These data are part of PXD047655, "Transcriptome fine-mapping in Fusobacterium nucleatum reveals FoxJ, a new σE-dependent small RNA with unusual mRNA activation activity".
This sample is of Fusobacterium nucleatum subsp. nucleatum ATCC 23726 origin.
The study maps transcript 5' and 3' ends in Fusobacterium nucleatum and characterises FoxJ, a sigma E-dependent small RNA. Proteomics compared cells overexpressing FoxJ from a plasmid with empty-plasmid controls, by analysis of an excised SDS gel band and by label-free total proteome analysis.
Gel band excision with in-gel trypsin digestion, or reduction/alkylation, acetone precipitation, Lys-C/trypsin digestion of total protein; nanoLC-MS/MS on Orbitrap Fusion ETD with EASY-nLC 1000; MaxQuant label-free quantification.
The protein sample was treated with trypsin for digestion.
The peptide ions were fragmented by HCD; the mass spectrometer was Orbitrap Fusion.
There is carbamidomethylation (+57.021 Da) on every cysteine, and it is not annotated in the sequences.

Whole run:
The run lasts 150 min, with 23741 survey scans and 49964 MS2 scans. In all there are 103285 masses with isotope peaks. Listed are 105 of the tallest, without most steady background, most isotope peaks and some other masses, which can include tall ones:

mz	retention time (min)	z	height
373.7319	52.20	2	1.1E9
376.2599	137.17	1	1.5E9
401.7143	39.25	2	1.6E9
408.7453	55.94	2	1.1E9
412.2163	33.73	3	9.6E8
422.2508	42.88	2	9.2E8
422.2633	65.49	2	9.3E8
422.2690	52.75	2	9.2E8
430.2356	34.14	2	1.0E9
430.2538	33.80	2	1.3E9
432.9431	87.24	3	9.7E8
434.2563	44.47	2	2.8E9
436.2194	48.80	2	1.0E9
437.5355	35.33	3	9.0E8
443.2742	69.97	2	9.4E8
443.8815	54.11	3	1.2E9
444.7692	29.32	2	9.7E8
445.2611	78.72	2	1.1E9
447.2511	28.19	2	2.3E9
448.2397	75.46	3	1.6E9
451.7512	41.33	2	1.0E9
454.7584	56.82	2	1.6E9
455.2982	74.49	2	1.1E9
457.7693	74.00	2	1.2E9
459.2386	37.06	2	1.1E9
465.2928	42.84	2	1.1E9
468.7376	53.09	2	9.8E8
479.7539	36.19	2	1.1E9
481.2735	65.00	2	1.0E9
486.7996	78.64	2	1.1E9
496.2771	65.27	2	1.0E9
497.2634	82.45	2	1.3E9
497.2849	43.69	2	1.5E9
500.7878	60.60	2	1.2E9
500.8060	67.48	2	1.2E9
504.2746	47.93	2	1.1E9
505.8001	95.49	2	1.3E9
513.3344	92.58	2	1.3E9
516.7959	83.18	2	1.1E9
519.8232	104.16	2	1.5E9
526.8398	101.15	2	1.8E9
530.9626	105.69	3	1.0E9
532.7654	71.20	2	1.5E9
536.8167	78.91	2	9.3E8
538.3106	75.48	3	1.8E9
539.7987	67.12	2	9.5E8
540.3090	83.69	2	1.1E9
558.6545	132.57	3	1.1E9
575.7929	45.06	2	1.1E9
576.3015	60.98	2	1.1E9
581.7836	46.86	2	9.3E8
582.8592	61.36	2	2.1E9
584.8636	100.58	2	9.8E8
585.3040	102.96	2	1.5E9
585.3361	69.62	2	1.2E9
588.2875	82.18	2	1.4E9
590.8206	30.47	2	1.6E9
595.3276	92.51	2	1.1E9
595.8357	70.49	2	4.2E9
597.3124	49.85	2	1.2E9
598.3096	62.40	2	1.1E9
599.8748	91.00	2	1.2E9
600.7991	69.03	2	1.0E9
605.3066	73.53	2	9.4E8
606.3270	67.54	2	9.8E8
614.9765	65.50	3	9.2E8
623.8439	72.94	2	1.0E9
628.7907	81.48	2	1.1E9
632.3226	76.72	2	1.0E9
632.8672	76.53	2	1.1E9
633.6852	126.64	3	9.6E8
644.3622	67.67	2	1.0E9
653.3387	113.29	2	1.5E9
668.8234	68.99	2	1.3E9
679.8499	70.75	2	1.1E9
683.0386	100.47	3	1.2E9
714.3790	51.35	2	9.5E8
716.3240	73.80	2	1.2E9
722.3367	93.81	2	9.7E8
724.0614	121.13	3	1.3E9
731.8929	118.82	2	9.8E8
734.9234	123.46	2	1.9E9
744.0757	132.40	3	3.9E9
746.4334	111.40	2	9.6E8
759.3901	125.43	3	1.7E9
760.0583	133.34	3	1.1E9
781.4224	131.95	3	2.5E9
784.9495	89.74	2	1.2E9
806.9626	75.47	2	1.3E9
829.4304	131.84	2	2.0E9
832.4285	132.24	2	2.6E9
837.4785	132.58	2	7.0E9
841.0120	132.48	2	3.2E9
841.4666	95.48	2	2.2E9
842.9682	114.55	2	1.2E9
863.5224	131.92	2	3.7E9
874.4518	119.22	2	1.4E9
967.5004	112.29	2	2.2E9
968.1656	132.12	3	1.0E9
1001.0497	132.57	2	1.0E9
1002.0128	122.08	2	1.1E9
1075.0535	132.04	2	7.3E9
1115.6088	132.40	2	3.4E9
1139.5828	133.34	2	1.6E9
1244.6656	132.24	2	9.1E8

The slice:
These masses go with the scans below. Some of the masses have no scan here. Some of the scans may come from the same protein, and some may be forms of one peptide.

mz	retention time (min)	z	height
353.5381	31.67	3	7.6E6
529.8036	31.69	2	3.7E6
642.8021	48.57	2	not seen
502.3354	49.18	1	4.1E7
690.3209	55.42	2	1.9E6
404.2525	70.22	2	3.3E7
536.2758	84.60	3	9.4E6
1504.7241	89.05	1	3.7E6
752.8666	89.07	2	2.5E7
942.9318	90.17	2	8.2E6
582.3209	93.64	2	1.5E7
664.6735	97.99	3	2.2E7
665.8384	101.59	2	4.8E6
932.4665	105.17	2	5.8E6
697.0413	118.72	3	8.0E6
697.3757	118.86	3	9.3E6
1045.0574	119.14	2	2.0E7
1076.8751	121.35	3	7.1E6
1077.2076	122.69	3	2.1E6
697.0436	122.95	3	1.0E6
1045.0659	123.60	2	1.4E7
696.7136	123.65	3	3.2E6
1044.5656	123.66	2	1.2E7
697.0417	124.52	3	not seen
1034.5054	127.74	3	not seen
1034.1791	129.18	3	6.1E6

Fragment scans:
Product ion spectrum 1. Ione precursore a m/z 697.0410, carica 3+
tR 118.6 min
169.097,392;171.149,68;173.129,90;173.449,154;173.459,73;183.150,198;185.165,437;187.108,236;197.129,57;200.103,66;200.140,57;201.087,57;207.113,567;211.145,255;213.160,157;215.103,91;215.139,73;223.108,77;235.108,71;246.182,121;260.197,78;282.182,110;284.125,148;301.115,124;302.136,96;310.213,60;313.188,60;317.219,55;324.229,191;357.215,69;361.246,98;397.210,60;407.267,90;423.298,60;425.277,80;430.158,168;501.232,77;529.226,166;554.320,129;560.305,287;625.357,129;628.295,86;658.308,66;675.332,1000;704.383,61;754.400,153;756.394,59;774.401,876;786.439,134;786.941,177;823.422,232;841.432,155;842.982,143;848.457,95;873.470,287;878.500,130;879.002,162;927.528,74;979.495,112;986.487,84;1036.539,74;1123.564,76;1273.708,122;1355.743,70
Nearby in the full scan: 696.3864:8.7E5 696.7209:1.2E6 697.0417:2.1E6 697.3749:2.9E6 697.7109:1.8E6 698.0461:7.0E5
Candidate sequences:
* VLPLLTEAESYVVN(deam)GQEVK, probability 99%
Protein: Uncharacterized protein (HMPREF0397_0878, D5RCE3)
Labelled peaks:
* 185.165 = a(2)
* 213.160 = b(2)
* 246.182 = y(2)
* 284.125 = internal TEA-18
* 301.115 = internal N(deam)GQ
* 302.136 = internal TEA
* 310.213 = b(3)
* 324.229 = internal LPL
* 357.215 = y(3)-18
* 423.298 = b(4)
* 425.277 = internal PLLT
* 430.158 = internal N(deam)GQE
* 554.320 = internal PLLTE
* 560.305 = y(5)
* 625.357 = internal PLLTEA
* 658.308 = y(6)-17
* 675.332 = y(6)
* 756.394 = y(7)-18
* 774.401 = y(7)
* 873.470 = y(8)
* 1036.539 = y(9)
* 1123.564 = y(10)

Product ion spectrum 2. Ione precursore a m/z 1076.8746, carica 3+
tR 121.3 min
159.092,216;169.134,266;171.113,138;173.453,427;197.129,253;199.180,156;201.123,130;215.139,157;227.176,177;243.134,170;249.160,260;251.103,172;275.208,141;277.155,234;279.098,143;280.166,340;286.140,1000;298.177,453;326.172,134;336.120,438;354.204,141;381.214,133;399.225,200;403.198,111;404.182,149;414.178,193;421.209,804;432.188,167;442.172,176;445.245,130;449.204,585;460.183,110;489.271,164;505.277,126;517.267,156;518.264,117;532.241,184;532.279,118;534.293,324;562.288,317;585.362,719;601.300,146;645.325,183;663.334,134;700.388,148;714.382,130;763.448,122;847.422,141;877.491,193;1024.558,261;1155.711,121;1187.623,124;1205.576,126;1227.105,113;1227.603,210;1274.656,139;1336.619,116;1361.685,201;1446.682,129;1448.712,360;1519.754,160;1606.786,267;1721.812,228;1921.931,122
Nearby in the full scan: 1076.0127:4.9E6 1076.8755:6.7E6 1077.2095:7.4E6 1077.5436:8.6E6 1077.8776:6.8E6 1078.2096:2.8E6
Candidate sequences:
* LGDYILTPVTFSSIDSASSSYFNNNFIKK, probability 95%
Protein: Uncharacterized protein (HMPREF0397_0878, D5RCE3)
Labelled peaks:
* 171.113 = b(2)
* 275.208 = y(2)
* 280.166 = internal TPV-18
* 286.140 = b(3)
* 298.177 = internal TPV
* 336.120 = internal GDY
* 399.225 = internal TPVT
* 421.209 = a(4)
* 445.245 = internal PVTF
* 449.204 = b(4)
* 532.279 = internal PVTFS
* 534.293 = a(5)
* 562.288 = b(5)
* 763.448 = y(6)
* 877.491 = y(7)
* 1024.558 = y(8)
* 1187.623 = y(9)
* 1227.105 = y(22)^2+
* 1227.603 = y(22)^2+ iso1
* 1274.656 = y(10)
* 1361.685 = y(11)
* 1448.712 = y(12)
* 1519.754 = y(13)
* 1606.786 = y(14)
* 1721.812 = y(15)
* 1921.931 = y(17)

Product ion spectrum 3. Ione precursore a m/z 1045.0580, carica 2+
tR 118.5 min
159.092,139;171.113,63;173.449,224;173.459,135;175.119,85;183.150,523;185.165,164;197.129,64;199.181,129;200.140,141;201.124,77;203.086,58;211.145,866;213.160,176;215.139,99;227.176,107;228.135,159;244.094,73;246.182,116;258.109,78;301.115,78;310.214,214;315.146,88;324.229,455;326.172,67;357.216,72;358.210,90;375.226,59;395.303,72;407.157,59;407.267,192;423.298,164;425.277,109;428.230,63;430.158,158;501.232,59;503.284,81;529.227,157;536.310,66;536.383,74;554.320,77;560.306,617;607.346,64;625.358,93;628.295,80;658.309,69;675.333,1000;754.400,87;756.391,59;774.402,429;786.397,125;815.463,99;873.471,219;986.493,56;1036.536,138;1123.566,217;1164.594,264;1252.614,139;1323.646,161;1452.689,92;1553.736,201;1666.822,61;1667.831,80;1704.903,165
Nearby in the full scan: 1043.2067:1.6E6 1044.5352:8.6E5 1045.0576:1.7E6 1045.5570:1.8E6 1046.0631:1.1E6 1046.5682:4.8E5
Candidate sequences:
* VLPLLTEAQSYTVNGQEVK, probability 90%
Protein: a variant or close relative of Uncharacterized protein (HMPREF0397_0878, D5RCE3)
Labelled peaks:
* 185.165 = a(2)
* 213.160 = b(2)
* 246.182 = y(2)
* 310.214 = b(3)
* 324.229 = internal LPL
* 357.216 = y(3)-18
* 375.226 = y(3)
* 395.303 = a(4)
* 423.298 = b(4)
* 425.277 = internal PLLT
* 503.284 = y(4)
* 536.383 = b(5)
* 554.320 = internal PLLTE
* 560.306 = y(5)
* 625.358 = internal PLLTEA
* 756.391 = y(7)-17
* 1036.536 = precursor-17^2+
* 1252.614 = y(11)
* 1323.646 = y(12)
* 1452.689 = y(13)
* 1553.736 = y(14)
* 1666.822 = y(15)
* 1667.831 = y(15) iso1

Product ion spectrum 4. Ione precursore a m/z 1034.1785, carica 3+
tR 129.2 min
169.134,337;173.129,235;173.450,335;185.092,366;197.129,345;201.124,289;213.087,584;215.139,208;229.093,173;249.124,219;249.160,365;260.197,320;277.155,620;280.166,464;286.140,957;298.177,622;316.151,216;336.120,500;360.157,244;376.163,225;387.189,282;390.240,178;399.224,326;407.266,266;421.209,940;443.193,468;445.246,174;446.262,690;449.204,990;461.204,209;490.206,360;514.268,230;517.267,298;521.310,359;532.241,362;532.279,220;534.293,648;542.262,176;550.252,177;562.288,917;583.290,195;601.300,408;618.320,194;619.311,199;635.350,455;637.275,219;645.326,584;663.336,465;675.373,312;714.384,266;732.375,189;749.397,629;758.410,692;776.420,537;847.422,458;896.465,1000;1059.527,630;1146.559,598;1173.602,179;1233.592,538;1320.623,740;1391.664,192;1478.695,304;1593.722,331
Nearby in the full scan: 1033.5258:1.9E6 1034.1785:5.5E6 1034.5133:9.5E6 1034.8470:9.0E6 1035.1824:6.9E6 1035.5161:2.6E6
Against scan 2, this peptide measures about 128.09 Da lighter. Recurring here: scan 2's b(3), b(4) and b(5). Moved by the same mass: that scan's y(6) to 635.350 (y(5) here), y(7) to 749.397 (y(6) here), y(8) to 896.465 (y(7) here), y(9) to 1059.527 (y(8) here), y(10) to 1146.559 (y(9) here).
Candidate sequences:
* LGDYILTPVTFSSIDSASSSYFNNNFIK, probability 99%
Protein: Uncharacterized protein (HMPREF0397_0878, D5RCE3)
Labelled peaks:
* 169.134 = internal PV-28
* 173.129 = internal VT-28
* 197.129 = internal PV
* 201.124 = internal VT
* 215.139 = internal LT
* 229.093 = internal NN
* 249.124 = internal TF
* 249.160 = internal YI-28
* 260.197 = y(2)
* 277.155 = internal YI
* 280.166 = internal TPV-18
* 286.140 = b(3)
* 298.177 = internal TPV
* 316.151 = internal SID
* 336.120 = internal GDY
* 376.163 = internal FNN
* 387.189 = internal IDSA
* 390.240 = y(3)-17
* 399.224 = internal TPVT
* 407.266 = y(3)
* 421.209 = a(4)
* 445.246 = internal PVTF
* 449.204 = b(4)
* 490.206 = internal FNNN
* 521.310 = y(4)
* 532.279 = internal PVTFS
* 534.293 = a(5)
* 562.288 = b(5)
* 618.320 = y(5)-17
* 619.311 = internal PVTFSS
* 635.350 = y(5)
* 675.373 = b(6)
* 732.375 = y(6)-17
* 749.397 = y(6)
* 758.410 = b(7)-18
* 776.420 = b(7)
* 896.465 = y(7)
* 1059.527 = y(8)
* 1146.559 = y(9)
* 1233.592 = y(10)
* 1320.623 = y(11)
* 1391.664 = y(12)
* 1478.695 = y(13)
* 1593.722 = y(14)

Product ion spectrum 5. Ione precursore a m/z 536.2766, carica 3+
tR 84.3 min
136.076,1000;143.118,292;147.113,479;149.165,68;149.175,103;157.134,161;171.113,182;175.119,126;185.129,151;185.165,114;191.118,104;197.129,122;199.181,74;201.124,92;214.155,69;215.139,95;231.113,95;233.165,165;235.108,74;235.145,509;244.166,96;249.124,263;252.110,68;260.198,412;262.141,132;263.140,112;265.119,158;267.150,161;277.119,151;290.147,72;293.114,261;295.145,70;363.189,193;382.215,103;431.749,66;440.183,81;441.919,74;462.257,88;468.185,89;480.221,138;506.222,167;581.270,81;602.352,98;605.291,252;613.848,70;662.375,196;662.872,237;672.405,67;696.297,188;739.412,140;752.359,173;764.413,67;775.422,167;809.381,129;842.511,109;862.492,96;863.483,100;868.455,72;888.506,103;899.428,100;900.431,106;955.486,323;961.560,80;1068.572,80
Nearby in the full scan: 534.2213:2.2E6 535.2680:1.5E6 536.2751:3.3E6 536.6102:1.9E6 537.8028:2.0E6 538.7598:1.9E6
Candidate sequences:
* VYEFISEHNLDLK, probability 99%
Protein: Metallo-beta-lactamase domain protein (HMPREF0397_1094, D5RD09)
Labelled peaks:
* 136.076 = imm(Y)
* 147.113 = y(1)
* 235.145 = a(2)
* 260.198 = y(2)
* 263.140 = b(2)
* 440.183 = internal YEF
* 468.185 = internal SEHN
* 480.221 = internal HNLD
* 602.352 = y(5)
* 739.412 = y(6)
* 868.455 = y(7)
* 955.486 = y(8)
* 1068.572 = y(9)
Probable second peptide in the scan: GIFFVSEDR/2 at m/z 535.27, with b(2) 171.113, y(1) 175.119, y(2) 290.147, y(4) 506.222, y(5) 605.291, y(6) 752.359, y(7) 899.428

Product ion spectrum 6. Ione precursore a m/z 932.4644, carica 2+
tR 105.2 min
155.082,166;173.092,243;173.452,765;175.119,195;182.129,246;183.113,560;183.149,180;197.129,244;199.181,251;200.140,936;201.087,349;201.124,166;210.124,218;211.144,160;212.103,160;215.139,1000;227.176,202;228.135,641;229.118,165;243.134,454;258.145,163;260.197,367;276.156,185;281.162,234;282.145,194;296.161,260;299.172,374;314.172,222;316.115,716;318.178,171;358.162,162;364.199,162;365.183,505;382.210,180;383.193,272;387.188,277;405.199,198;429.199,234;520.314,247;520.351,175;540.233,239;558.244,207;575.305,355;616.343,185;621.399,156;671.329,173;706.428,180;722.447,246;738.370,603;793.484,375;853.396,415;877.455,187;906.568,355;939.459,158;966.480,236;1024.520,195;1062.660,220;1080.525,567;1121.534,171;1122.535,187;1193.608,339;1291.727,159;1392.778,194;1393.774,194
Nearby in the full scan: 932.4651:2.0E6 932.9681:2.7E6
Candidate sequences:
* EIAEDLINLDYGIEEK, probability 99%
Protein: UvrABC system protein B (uvrB, Q8RGR2)
Labelled peaks:
* 215.139 = a(2)
* 243.134 = b(2)
* 258.145 = y(2)-18
* 276.156 = y(2)
* 296.161 = b(3)-18
* 314.172 = b(3)
* 316.115 = internal AED
* 358.162 = internal EDL
* 387.188 = y(3)-18
* 405.199 = y(3)
* 429.199 = internal IAED
* 540.233 = b(5)-18
* 558.244 = b(5)
* 575.305 = y(5)
* 671.329 = b(6)
* 738.370 = y(6)
* 853.396 = y(7)
* 966.480 = y(8)
* 1080.525 = y(9)
* 1193.608 = y(10)
Probable second peptide in the scan: QVATATNDGVIATTFILK/2 at m/z 932.01, with b(2) 228.135, y(2) 260.197, b(3) 299.172, y(4) 520.351, y(5) 621.399, y(6) 722.447, y(7) 793.484, y(8) 906.568, y(10) 1062.660, y(12) 1291.727, y(13) 1392.778

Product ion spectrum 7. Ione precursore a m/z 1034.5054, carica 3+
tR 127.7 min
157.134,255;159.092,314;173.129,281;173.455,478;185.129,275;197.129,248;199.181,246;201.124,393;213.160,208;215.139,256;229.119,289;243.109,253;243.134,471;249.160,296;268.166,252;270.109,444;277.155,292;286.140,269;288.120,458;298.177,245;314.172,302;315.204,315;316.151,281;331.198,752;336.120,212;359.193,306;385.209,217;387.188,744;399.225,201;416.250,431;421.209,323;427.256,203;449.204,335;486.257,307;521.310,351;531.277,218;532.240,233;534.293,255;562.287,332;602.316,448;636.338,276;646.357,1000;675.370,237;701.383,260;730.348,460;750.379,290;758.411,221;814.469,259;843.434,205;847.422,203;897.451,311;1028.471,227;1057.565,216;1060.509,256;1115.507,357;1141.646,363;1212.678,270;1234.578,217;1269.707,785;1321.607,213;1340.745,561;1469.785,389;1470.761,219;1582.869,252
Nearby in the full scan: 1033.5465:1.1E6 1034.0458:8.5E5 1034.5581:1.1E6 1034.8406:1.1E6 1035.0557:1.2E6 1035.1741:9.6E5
Against scan 4, this peptide measures about 0.98 Da heavier. The peaks in common include scan 4's b(3), b(4), b(5), b(6) and y(4). Shifted by that mass: that scan's y(5) to 636.338, y(6) to 750.379, y(7) to 897.451, y(8) to 1060.509, y(10) to 1234.578.
Candidate sequences:
* LGDYILTPVTFSSIDSASSSYFNN(deam)NFIK, probability 85%
* something unlisted, probability 15%
Protein: Uncharacterized protein (HMPREF0397_0878, D5RCE3)
Labelled peaks:
* 286.140 = b(3)
* 421.209 = a(4)
* 449.204 = b(4)
* 521.310 = y(4)
* 534.293 = a(5)
* 562.287 = b(5)
* 636.338 = y(5)
* 675.370 = b(6)
* 750.379 = y(6)
* 758.411 = b(7)-18
* 897.451 = y(7)
* 1060.509 = y(8)
* 1234.578 = y(10)
* 1321.607 = y(11)

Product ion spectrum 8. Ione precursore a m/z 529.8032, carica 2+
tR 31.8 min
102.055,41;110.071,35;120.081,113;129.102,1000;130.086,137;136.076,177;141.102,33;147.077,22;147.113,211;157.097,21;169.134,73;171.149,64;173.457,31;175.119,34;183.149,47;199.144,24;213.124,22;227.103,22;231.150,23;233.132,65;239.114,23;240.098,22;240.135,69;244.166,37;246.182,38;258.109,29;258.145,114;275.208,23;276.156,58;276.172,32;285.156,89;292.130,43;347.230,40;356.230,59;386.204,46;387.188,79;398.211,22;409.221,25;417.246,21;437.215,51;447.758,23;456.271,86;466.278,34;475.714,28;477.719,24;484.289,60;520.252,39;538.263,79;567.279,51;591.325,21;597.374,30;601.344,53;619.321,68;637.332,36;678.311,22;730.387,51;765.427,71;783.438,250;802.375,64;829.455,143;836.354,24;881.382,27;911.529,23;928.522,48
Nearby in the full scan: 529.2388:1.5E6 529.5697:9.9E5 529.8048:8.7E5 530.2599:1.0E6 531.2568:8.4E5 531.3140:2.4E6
Candidate sequences:
* FKGEIHTVK, probability 99%
Protein: Metallo-beta-lactamase domain protein (HMPREF0397_1094, D5RD09)
Labelled peaks:
* 102.055 = imm(E)
* 110.071 = imm(H)
* 120.081 = imm(F)
* 129.102 = y(1)-18
* 130.086 = y(1)-17
* 147.113 = y(1)
* 246.182 = y(2)
* 276.172 = b(2)
* 347.230 = y(3)
* 398.211 = b(7)-18^2+
* 437.215 = internal GEIH
* 447.758 = y(8)-17^2+
* 456.271 = y(8)^2+
* 466.278 = y(4)-18
* 484.289 = y(4)
* 597.374 = y(5)
* 765.427 = y(7)-18
* 783.438 = y(7)
* 911.529 = y(8)

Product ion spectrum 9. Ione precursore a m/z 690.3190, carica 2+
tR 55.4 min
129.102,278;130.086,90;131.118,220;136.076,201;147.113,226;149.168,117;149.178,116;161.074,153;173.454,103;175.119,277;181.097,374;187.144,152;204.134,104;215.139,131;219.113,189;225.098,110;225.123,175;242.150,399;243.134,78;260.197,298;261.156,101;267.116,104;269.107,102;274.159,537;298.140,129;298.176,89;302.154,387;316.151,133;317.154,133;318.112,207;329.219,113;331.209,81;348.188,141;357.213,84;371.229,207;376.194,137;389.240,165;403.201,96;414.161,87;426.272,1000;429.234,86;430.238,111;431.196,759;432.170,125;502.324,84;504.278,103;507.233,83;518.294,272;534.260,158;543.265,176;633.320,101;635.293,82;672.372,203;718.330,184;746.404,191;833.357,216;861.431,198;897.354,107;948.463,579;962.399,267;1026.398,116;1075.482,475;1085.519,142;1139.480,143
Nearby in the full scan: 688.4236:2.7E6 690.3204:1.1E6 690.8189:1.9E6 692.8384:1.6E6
Candidate sequences:
* YMHSDIDTLER, probability 99%
Protein: UvrABC system protein B (uvrB, Q8RGR2)
Labelled peaks:
* 136.076 = imm(Y)
* 175.119 = y(1)
* 267.116 = a(2)
* 298.140 = internal SDI-18
* 316.151 = internal SDI
* 414.161 = b(3)-18
* 432.170 = b(3)
* 518.294 = y(4)
* 534.260 = y(9)-18^2+
* 543.265 = y(9)^2+
* 633.320 = y(5)
* 746.404 = y(6)
* 861.431 = y(7)
* 948.463 = y(8)
* 1085.519 = y(9)
Probable second peptide in the scan: LQLEDM(ox)QMSNR/2 at m/z 690.82, with b(2) 242.150, y(3) 376.194, y(4) 507.233, y(5) 635.293, y(7) 897.354, y(8) 1026.398, y(9) 1139.480

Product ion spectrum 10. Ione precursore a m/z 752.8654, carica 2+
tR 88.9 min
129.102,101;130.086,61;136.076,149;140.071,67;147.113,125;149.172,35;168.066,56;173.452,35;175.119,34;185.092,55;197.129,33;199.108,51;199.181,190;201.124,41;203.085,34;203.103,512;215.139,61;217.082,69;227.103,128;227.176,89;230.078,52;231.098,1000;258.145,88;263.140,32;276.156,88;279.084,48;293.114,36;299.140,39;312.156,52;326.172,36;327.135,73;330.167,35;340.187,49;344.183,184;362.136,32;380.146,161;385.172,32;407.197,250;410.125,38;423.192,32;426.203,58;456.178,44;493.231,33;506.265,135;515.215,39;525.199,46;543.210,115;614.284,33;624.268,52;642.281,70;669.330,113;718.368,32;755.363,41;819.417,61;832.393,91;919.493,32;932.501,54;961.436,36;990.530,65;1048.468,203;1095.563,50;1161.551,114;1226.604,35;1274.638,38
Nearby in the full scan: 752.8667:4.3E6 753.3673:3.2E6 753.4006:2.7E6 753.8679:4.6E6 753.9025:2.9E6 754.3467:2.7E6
Candidate sequences:
* TEILSEYYVMEK, probability 99%
Protein: Uncharacterized protein (HMPREF0397_0878, D5RCE3)
Labelled peaks:
* 129.102 = y(1)-18
* 130.086 = y(1)-17
* 136.076 = imm(Y)
* 147.113 = y(1)
* 199.181 = internal IL-28
* 201.124 = internal LS
* 203.103 = a(2)
* 217.082 = internal SE
* 227.176 = internal IL
* 231.098 = b(2)
* 258.145 = y(2)-18
* 263.140 = internal YV
* 276.156 = y(2)
* 293.114 = internal EY
* 299.140 = internal YY-28
* 312.156 = internal LSE-18
* 326.172 = b(3)-18
* 327.135 = internal YY
* 330.167 = internal LSE
* 344.183 = b(3)
* 362.136 = internal SEY-18
* 380.146 = internal SEY
* 407.197 = y(3)
* 426.203 = internal YYV
* 456.178 = internal EYY
* 493.231 = internal LSEY
* 506.265 = y(4)
* 543.210 = internal SEYY
* 669.330 = y(5)
* 832.393 = y(6)
* 961.436 = y(7)
* 1048.468 = y(8)
* 1161.551 = y(9)
* 1274.638 = y(10)

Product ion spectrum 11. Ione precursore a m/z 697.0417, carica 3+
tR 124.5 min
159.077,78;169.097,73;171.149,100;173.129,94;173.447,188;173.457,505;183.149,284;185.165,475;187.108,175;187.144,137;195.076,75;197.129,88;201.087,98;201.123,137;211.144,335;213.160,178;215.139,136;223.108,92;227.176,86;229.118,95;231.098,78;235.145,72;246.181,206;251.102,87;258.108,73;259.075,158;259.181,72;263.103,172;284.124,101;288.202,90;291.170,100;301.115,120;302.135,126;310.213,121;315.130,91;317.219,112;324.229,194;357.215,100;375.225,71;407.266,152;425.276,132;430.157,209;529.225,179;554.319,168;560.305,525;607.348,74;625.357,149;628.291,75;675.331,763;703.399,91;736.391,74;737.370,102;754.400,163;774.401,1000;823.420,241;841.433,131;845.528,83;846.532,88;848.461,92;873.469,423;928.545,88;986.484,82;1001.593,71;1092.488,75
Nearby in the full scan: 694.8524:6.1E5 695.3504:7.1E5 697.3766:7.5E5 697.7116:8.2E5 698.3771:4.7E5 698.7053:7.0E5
The same precursor as scan 1, but 6 min later. The peaks in common include scan 1's b(2), b(3), y(2), y(5), y(6), y(7) and y(8).
Candidate sequences:
* VLPLLTEAESYVVN(deam)GQEVK, probability 90%
Protein: Uncharacterized protein (HMPREF0397_0878, D5RCE3)
Labelled peaks:
* 185.165 = a(2)
* 213.160 = b(2)
* 246.181 = y(2)
* 284.124 = internal TEA-18
* 301.115 = internal N(deam)GQ
* 302.135 = internal TEA
* 310.213 = b(3)
* 315.130 = internal GQE
* 324.229 = internal LPL
* 357.215 = y(3)-18
* 375.225 = y(3)
* 425.276 = internal PLLT
* 430.157 = internal N(deam)GQE
* 554.319 = internal PLLTE
* 560.305 = y(5)
* 625.357 = internal PLLTEA
* 675.331 = y(6)
* 774.401 = y(7)
* 873.469 = y(8)

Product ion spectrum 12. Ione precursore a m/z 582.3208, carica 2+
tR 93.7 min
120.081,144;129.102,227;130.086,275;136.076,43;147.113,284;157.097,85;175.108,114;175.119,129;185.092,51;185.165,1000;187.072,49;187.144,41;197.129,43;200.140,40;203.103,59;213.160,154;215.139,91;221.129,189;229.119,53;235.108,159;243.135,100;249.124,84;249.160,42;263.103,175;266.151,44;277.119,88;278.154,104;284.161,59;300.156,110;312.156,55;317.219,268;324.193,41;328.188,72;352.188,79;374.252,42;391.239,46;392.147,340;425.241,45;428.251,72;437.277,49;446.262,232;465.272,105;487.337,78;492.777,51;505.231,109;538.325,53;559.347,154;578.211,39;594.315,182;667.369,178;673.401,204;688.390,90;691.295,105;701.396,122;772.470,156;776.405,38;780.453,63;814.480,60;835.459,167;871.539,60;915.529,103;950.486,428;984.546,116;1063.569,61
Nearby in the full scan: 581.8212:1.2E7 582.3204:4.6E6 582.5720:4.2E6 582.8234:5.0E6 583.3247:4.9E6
Candidate sequences:
* VIDFEIEGIK via the M+1 peak, probability 90%
Protein: Glycine--tRNA ligase beta subunit (glyS, Q8RH44)
Labelled peaks:
* 120.081 = imm(F)
* 129.102 = y(1)-18
* 130.086 = y(1)-17
* 147.113 = y(1)
* 185.165 = a(2)
* 187.072 = internal EG
* 213.160 = b(2)
* 215.139 = internal EI-28
* 229.119 = internal ID
* 235.108 = internal DF-28
* 243.135 = internal EI
* 249.124 = internal FE-28
* 263.103 = internal DF
* 277.119 = internal FE
* 300.156 = internal IEG
* 317.219 = y(3)
* 328.188 = b(3)
* 392.147 = internal DFE
* 428.251 = y(4)-18
* 446.262 = y(4)
* 505.231 = internal IDFE
* 559.347 = y(5)
* 688.390 = y(6)
* 835.459 = y(7)
* 950.486 = y(8)
* 1063.569 = y(9)

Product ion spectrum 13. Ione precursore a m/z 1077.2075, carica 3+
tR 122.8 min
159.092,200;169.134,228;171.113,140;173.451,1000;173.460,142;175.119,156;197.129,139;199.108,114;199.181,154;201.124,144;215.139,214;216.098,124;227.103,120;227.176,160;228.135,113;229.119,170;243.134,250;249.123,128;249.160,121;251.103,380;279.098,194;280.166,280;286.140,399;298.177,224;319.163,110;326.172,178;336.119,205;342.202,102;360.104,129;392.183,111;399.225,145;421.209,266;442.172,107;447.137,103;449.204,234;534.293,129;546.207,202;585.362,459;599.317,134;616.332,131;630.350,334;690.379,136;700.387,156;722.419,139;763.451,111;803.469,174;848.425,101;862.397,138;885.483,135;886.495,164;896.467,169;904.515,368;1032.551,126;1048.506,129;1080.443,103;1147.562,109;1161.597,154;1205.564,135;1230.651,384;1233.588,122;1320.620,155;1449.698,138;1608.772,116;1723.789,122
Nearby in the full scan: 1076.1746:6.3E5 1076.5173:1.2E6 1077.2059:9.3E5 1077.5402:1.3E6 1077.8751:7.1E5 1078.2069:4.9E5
Candidate sequences:
* LGDYILTPVTFSSIDSASSSYFN(deam)NNFIKK, probability 40%
* LGDYILTPVTFSSIDSASSSYFNNNFIKK via the M+1 peak, probability 10%
* something unlisted, probability 50%
Protein: Uncharacterized protein (HMPREF0397_0878, D5RCE3), if the peptide is right
Labelled peaks, taking the likeliest candidate:
* 171.113 = b(2)
* 286.140 = b(3)
* 421.209 = a(4)
* 449.204 = b(4)
* 763.451 = y(6)
* 1449.698 = y(12)

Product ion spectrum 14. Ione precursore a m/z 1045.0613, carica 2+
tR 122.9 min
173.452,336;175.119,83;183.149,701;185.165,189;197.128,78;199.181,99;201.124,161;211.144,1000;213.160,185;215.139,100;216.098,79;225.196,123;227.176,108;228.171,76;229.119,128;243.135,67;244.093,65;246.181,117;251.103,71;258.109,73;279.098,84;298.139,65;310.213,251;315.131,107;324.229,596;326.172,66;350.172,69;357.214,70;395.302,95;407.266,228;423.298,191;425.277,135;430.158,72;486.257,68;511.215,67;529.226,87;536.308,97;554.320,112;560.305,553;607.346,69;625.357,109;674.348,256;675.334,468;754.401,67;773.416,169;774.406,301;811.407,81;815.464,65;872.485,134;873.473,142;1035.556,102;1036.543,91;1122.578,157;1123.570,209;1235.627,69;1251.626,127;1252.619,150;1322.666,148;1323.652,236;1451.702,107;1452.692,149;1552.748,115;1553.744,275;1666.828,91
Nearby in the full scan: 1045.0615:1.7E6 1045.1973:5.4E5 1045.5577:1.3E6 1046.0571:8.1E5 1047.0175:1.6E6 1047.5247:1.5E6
Candidate sequences:
* VLPLLTEAESYVVNGQEVK via the M+1 peak, probability 85%
* something unlisted, probability 15%
Protein: Uncharacterized protein (HMPREF0397_0878, D5RCE3)
Labelled peaks:
* 185.165 = a(2)
* 213.160 = b(2)
* 228.171 = y(2)-18
* 246.181 = y(2)
* 310.213 = b(3)
* 315.131 = internal GQE
* 324.229 = internal LPL
* 350.172 = internal SYV
* 357.214 = y(3)-18
* 395.302 = a(4)
* 423.298 = b(4)
* 425.277 = internal PLLT
* 486.257 = y(4)-17
* 554.320 = internal PLLTE
* 560.305 = y(5)
* 625.357 = internal PLLTEA
* 674.348 = y(6)
* 773.416 = y(7)
* 872.485 = y(8)
* 1035.556 = y(9)
* 1122.578 = y(10)
* 1251.626 = y(11)
* 1252.619 = y(11) iso1
* 1322.666 = y(12)
* 1451.702 = y(13)
* 1552.748 = y(14)
* 1553.744 = y(14) iso1

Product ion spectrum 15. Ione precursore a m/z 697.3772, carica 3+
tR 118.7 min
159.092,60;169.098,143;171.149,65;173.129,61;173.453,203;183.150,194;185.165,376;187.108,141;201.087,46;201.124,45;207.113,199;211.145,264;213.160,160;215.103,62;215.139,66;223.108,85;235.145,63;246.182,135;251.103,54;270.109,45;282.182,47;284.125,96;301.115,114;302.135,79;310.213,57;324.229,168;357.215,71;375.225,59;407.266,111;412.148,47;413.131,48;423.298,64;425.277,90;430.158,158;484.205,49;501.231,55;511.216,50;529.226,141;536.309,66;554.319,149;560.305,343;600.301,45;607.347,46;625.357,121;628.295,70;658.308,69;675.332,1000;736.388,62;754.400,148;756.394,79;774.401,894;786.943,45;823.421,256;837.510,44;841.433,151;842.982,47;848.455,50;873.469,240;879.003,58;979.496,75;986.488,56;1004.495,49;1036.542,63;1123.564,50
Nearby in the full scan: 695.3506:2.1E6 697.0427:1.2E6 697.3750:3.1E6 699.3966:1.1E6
Compared with scan 3, this peptide measures about 1.01 Da heavier. Shared peaks include that scan's b(2), b(3), b(4), y(2), y(3) and y(5).
Candidate sequences:
* VLPLLTEAQSYTVN(deam)GQEVK, probability 99%
Protein: a variant or close relative of Uncharacterized protein (HMPREF0397_0878, D5RCE3)
Labelled peaks:
* 173.129 = internal TV-28
* 183.150 = internal LP-28
* 185.165 = a(2)
* 187.108 = internal VN(deam)-28
* 201.087 = internal EA
* 201.124 = internal TV
* 211.145 = internal LP
* 213.160 = b(2)
* 215.103 = internal VN(deam)
* 215.139 = internal LT
* 223.108 = internal SY-28
* 246.182 = y(2)
* 251.103 = internal SY
* 284.125 = internal TEA-18
* 301.115 = internal N(deam)GQ
* 302.135 = internal TEA
* 310.213 = b(3)
* 324.229 = internal LPL
* 357.215 = y(3)-18
* 375.225 = y(3)
* 423.298 = b(4)
* 425.277 = internal PLLT
* 430.158 = internal N(deam)GQE
* 554.319 = internal PLLTE
* 560.305 = y(5)
* 625.357 = internal PLLTEA
* 658.308 = y(6)-17
* 675.332 = y(6)
* 756.394 = y(7)-18
* 774.401 = y(7)
* 837.510 = b(8)

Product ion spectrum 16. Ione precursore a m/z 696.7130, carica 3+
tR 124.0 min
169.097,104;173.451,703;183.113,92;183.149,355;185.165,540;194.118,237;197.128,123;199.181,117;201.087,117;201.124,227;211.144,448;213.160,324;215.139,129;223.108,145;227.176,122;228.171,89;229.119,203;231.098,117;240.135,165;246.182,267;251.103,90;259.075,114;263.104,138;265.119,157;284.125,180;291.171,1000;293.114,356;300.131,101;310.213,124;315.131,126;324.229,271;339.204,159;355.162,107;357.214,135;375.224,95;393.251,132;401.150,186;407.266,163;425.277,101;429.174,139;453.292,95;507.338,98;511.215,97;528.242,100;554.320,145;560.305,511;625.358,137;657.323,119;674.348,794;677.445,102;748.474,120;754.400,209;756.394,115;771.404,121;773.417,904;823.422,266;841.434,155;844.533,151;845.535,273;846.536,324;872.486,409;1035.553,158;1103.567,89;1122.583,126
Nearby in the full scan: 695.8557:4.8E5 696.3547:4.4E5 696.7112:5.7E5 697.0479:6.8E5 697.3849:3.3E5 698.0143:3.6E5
Compared with scan 1, the neutral mass is about 0.98 Da lighter. The peaks in common include that scan's b(2), b(3), y(2) and y(5). Shifted by that mass: scan 1's y(6) to 674.348, y(7) to 773.417, y(8) to 872.486, y(9) to 1035.553, y(10) to 1122.583.
Candidate sequences:
* VLPLLTEAESYVVNGQEVK, probability 99%
Protein: Uncharacterized protein (HMPREF0397_0878, D5RCE3)
Labelled peaks:
* 185.165 = a(2)
* 213.160 = b(2)
* 228.171 = y(2)-18
* 246.182 = y(2)
* 300.131 = internal NGQ
* 310.213 = b(3)
* 315.131 = internal GQE
* 324.229 = internal LPL
* 357.214 = y(3)-18
* 375.224 = y(3)
* 425.277 = internal PLLT
* 429.174 = internal NGQE
* 554.320 = internal PLLTE
* 560.305 = y(5)
* 625.358 = internal PLLTEA
* 657.323 = y(6)-17
* 674.348 = y(6)
* 756.394 = y(7)-17
* 773.417 = y(7)
* 872.486 = y(8)
* 1035.553 = y(9)
* 1122.583 = y(10)

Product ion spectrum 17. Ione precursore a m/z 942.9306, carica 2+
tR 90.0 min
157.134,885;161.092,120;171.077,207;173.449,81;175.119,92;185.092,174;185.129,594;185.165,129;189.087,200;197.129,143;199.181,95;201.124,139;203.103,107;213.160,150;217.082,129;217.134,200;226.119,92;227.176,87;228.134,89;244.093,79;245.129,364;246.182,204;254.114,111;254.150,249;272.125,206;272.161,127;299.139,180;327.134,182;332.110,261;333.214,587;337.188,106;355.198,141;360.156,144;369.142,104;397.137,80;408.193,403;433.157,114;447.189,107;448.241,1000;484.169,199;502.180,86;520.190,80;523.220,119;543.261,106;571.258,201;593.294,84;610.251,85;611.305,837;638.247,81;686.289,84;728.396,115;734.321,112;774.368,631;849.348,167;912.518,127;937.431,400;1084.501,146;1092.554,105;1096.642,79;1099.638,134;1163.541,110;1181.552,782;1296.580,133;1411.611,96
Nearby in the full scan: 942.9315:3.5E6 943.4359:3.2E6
Candidate sequences:
* ALSTTDDPFYYYN(deam)SVK, probability 99%
Protein: Uncharacterized protein (HMPREF0397_0878, D5RCE3)
Labelled peaks:
* 157.134 = a(2)
* 161.092 = internal ST-28
* 171.077 = internal ST-18
* 185.092 = internal TT-18
* 185.129 = b(2)
* 189.087 = internal ST
* 201.124 = internal LS
* 203.103 = internal TT
* 217.082 = internal TD
* 217.134 = internal PF-28
* 245.129 = internal PF
* 246.182 = y(2)
* 254.150 = b(3)-18
* 272.161 = b(3)
* 299.139 = internal YY-28
* 327.134 = internal YY
* 332.110 = internal TDD
* 333.214 = y(3)
* 355.198 = b(4)-18
* 360.156 = internal DPF
* 408.193 = internal PFY
* 433.157 = internal TTDD
* 448.241 = y(4)
* 523.220 = internal DPFY
* 571.258 = internal PFYY
* 593.294 = y(5)-18
* 611.305 = y(5)
* 734.321 = internal PFYYY
* 774.368 = y(6)
* 849.348 = internal PFYYYN(deam)
* 937.431 = y(7)
* 1084.501 = y(8)
* 1163.541 = y(9)-18
* 1181.552 = y(9)
* 1296.580 = y(10)
* 1411.611 = y(11)

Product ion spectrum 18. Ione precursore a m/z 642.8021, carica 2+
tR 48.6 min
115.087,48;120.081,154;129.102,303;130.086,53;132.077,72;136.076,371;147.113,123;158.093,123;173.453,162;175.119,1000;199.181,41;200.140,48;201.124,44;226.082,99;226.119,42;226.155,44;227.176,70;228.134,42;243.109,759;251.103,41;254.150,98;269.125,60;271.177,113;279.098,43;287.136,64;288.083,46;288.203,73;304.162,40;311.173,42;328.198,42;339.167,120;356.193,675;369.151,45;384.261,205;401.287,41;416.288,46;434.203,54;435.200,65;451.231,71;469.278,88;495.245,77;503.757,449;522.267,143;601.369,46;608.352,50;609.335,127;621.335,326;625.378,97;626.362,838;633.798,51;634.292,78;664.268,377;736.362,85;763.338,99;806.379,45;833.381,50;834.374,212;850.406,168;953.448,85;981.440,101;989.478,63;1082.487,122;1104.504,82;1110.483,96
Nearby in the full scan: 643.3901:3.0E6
Candidate sequences:
* YDRNDVAFER, probability 99%
Protein: UvrABC system protein B (uvrB, Q8RGR2)
Labelled peaks:
* 120.081 = imm(F)
* 136.076 = imm(Y)
* 158.093 = y(1)-17
* 175.119 = y(1)
* 251.103 = a(2)
* 279.098 = b(2)
* 287.136 = y(2)-17
* 304.162 = y(2)
* 311.173 = y(5)^2+
* 434.203 = y(3)-17
* 435.200 = b(3)
* 451.231 = y(3)
* 495.245 = y(8)-17^2+
* 503.757 = y(8)^2+
* 522.267 = y(4)
* 621.335 = y(5)
* 633.798 = precursor-18^2+
* 634.292 = precursor-17^2+
* 664.268 = b(5)
* 736.362 = y(6)
* 763.338 = b(6)
* 806.379 = a(7)
* 833.381 = y(7)-17
* 834.374 = b(7)
* 850.406 = y(7)
* 953.448 = a(8)
* 981.440 = b(8)
* 989.478 = y(8)-17
* 1082.487 = a(9)
* 1104.504 = y(9)-17
* 1110.483 = b(9)

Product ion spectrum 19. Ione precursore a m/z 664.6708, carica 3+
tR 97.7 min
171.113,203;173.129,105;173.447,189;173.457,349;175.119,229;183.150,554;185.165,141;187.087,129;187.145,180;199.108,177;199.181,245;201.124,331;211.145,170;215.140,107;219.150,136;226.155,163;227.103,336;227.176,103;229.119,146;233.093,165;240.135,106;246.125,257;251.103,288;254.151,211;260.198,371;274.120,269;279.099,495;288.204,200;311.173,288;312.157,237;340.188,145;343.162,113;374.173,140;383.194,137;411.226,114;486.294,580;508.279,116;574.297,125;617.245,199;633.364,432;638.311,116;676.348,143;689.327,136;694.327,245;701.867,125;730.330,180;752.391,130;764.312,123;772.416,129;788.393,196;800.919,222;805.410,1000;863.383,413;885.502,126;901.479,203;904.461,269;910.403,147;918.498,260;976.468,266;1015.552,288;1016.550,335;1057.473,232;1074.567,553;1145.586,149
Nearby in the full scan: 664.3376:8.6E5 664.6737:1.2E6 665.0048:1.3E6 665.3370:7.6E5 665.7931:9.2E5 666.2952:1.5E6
Candidate sequences:
* YDLPTGSLEMLCHSLKK, probability 98%
Protein: Metallo-beta-lactamase domain protein (HMPREF0397_1094, D5RD09)
Labelled peaks:
* 251.103 = a(2)
* 279.099 = b(2)
* 374.173 = b(3)-18
* 701.867 = y(12)^2+
* 752.391 = y(13)^2+
* 772.416 = y(6)
* 800.919 = y(14)^2+
* 885.502 = y(7)
* 976.468 = b(9)
* 1016.550 = y(8)
* 1145.586 = y(9)
Probable second peptide in the scan: VFKEDEDLPIGDFPEIK/3 at m/z 664.34, with y(2) 260.198, y(4) 486.294, y(5) 633.364, y(7) 805.410, b(7) 863.383, y(8) 918.498, y(9) 1015.552

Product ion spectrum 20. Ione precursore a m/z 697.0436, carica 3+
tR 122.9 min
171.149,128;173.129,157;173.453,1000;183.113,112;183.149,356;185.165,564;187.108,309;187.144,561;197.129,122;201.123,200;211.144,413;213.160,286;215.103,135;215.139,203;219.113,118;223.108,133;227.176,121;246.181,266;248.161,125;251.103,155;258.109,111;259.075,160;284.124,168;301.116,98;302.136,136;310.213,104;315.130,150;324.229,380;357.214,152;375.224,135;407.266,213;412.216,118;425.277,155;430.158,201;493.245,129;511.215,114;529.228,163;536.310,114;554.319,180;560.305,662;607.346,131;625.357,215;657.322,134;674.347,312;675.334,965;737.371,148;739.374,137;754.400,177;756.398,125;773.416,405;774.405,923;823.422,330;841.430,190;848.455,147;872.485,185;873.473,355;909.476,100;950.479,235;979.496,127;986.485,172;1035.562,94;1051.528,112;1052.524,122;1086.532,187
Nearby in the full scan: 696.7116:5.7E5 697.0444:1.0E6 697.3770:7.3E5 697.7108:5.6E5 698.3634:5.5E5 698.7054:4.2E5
Candidate sequences:
* VLPLLTEAESYVVNGQEVK via the M+1 peak, probability 85%
* something unlisted, probability 15%
Protein: Uncharacterized protein (HMPREF0397_0878, D5RCE3)
Labelled peaks:
* 185.165 = a(2)
* 213.160 = b(2)
* 246.181 = y(2)
* 284.124 = internal TEA-18
* 302.136 = internal TEA
* 310.213 = b(3)
* 315.130 = internal GQE
* 324.229 = internal LPL
* 357.214 = y(3)-18
* 375.224 = y(3)
* 425.277 = internal PLLT
* 554.319 = internal PLLTE
* 560.305 = y(5)
* 625.357 = internal PLLTEA
* 657.322 = y(6)-17
* 674.347 = y(6)
* 773.416 = y(7)
* 872.485 = y(8)

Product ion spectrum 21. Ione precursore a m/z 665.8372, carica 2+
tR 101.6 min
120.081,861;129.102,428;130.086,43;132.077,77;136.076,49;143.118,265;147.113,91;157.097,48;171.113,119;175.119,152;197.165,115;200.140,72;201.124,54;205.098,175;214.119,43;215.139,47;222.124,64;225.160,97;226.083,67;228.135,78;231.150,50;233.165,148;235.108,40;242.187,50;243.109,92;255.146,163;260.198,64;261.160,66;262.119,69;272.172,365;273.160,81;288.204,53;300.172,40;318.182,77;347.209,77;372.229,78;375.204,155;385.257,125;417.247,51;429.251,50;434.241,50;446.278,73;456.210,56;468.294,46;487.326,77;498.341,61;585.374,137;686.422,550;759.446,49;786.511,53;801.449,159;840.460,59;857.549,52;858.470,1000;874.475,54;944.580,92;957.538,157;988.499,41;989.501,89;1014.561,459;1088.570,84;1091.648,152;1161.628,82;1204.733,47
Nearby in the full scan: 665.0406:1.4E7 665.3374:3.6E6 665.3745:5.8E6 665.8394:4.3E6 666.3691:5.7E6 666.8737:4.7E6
Candidate sequences:
* NQVDDLLDEIR via the M+1 peak, probability 60%
* DNINRNQTDLK, probability 10%
* NLDEILSHFDK, probability 5%
* something unlisted, probability 25%
Protein: UvrABC system protein B (uvrB, Q8RGR2), if the peptide is right
Labelled peaks, taking the likeliest candidate:
* 175.119 = y(1)
* 226.083 = b(2)-17
* 243.109 = b(2)
* 288.204 = y(2)
* 417.247 = y(3)
* 988.499 = y(8)
* 989.501 = y(8) iso1

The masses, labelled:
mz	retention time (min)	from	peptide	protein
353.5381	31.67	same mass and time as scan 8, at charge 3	FKGEIHTVK	Metallo-beta-lactamase domain protein (D5RD09)
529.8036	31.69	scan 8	FKGEIHTVK	Metallo-beta-lactamase domain protein (D5RD09)
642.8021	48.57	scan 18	YDRNDVAFER	uvrB
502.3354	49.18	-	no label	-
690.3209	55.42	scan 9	YMHSDIDTLER	uvrB
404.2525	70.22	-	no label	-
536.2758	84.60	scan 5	VYEFISEHNLDLK	Metallo-beta-lactamase domain protein (D5RD09)
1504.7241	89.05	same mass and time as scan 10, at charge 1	TEILSEYYVMEK	Uncharacterized protein (D5RCE3)
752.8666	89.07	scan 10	TEILSEYYVMEK	Uncharacterized protein (D5RCE3)
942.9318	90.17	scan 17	ALSTTDDPFYYYN(deam)SVK	Uncharacterized protein (D5RCE3)
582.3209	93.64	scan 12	VIDFEIEGIK via the M+1 peak	glyS
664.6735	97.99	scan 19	YDLPTGSLEMLCHSLKK	Metallo-beta-lactamase domain protein (D5RD09)
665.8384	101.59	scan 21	NQVDDLLDEIR via the M+1 peak (uncertain)	uvrB, if the peptide is right
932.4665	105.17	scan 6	EIAEDLINLDYGIEEK	uvrB
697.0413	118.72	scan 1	VLPLLTEAESYVVN(deam)GQEVK	Uncharacterized protein (D5RCE3)
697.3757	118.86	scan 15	VLPLLTEAQSYTVN(deam)GQEVK	a variant or close relative of Uncharacterized protein (D5RCE3)
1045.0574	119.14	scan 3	VLPLLTEAQSYTVNGQEVK	a variant or close relative of Uncharacterized protein (D5RCE3)
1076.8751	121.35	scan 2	LGDYILTPVTFSSIDSASSSYFNNNFIKK	Uncharacterized protein (D5RCE3)
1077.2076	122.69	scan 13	LGDYILTPVTFSSIDSASSSYFN(deam)NNFIKK (only a guess)	Uncharacterized protein (D5RCE3), if the peptide is right
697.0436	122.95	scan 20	VLPLLTEAESYVVNGQEVK via the M+1 peak	Uncharacterized protein (D5RCE3)
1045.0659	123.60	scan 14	VLPLLTEAESYVVNGQEVK via the M+1 peak	Uncharacterized protein (D5RCE3)
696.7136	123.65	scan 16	VLPLLTEAESYVVNGQEVK	Uncharacterized protein (D5RCE3)
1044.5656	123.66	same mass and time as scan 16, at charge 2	VLPLLTEAESYVVNGQEVK	Uncharacterized protein (D5RCE3)
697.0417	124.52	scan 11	VLPLLTEAESYVVN(deam)GQEVK	Uncharacterized protein (D5RCE3)
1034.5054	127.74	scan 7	LGDYILTPVTFSSIDSASSSYFNN(deam)NFIK	Uncharacterized protein (D5RCE3)
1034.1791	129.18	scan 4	LGDYILTPVTFSSIDSASSSYFNNNFIK	Uncharacterized protein (D5RCE3)

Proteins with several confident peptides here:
- Scans 1, 2, 3, 4, 7, 10, 11, 14, 15, 16, 17 and 20: 6 peptides of Uncharacterized protein (HMPREF0397_0878, D5RCE3) or of its close relatives. Scan 13 may belong here too.
- Scans 5, 8 and 19: 3 peptides of Metallo-beta-lactamase domain protein (HMPREF0397_1094, D5RD09). These scans cover residues 38-50, 105-113 and 158-174 of its 207 residues.
- Scans 6, 9 and 18: 3 peptides of UvrABC system protein B (uvrB, Q8RGR2). These scans cover residues 182-191, 476-486 and 593-608 of its 663 residues. Scan 21 may belong here too.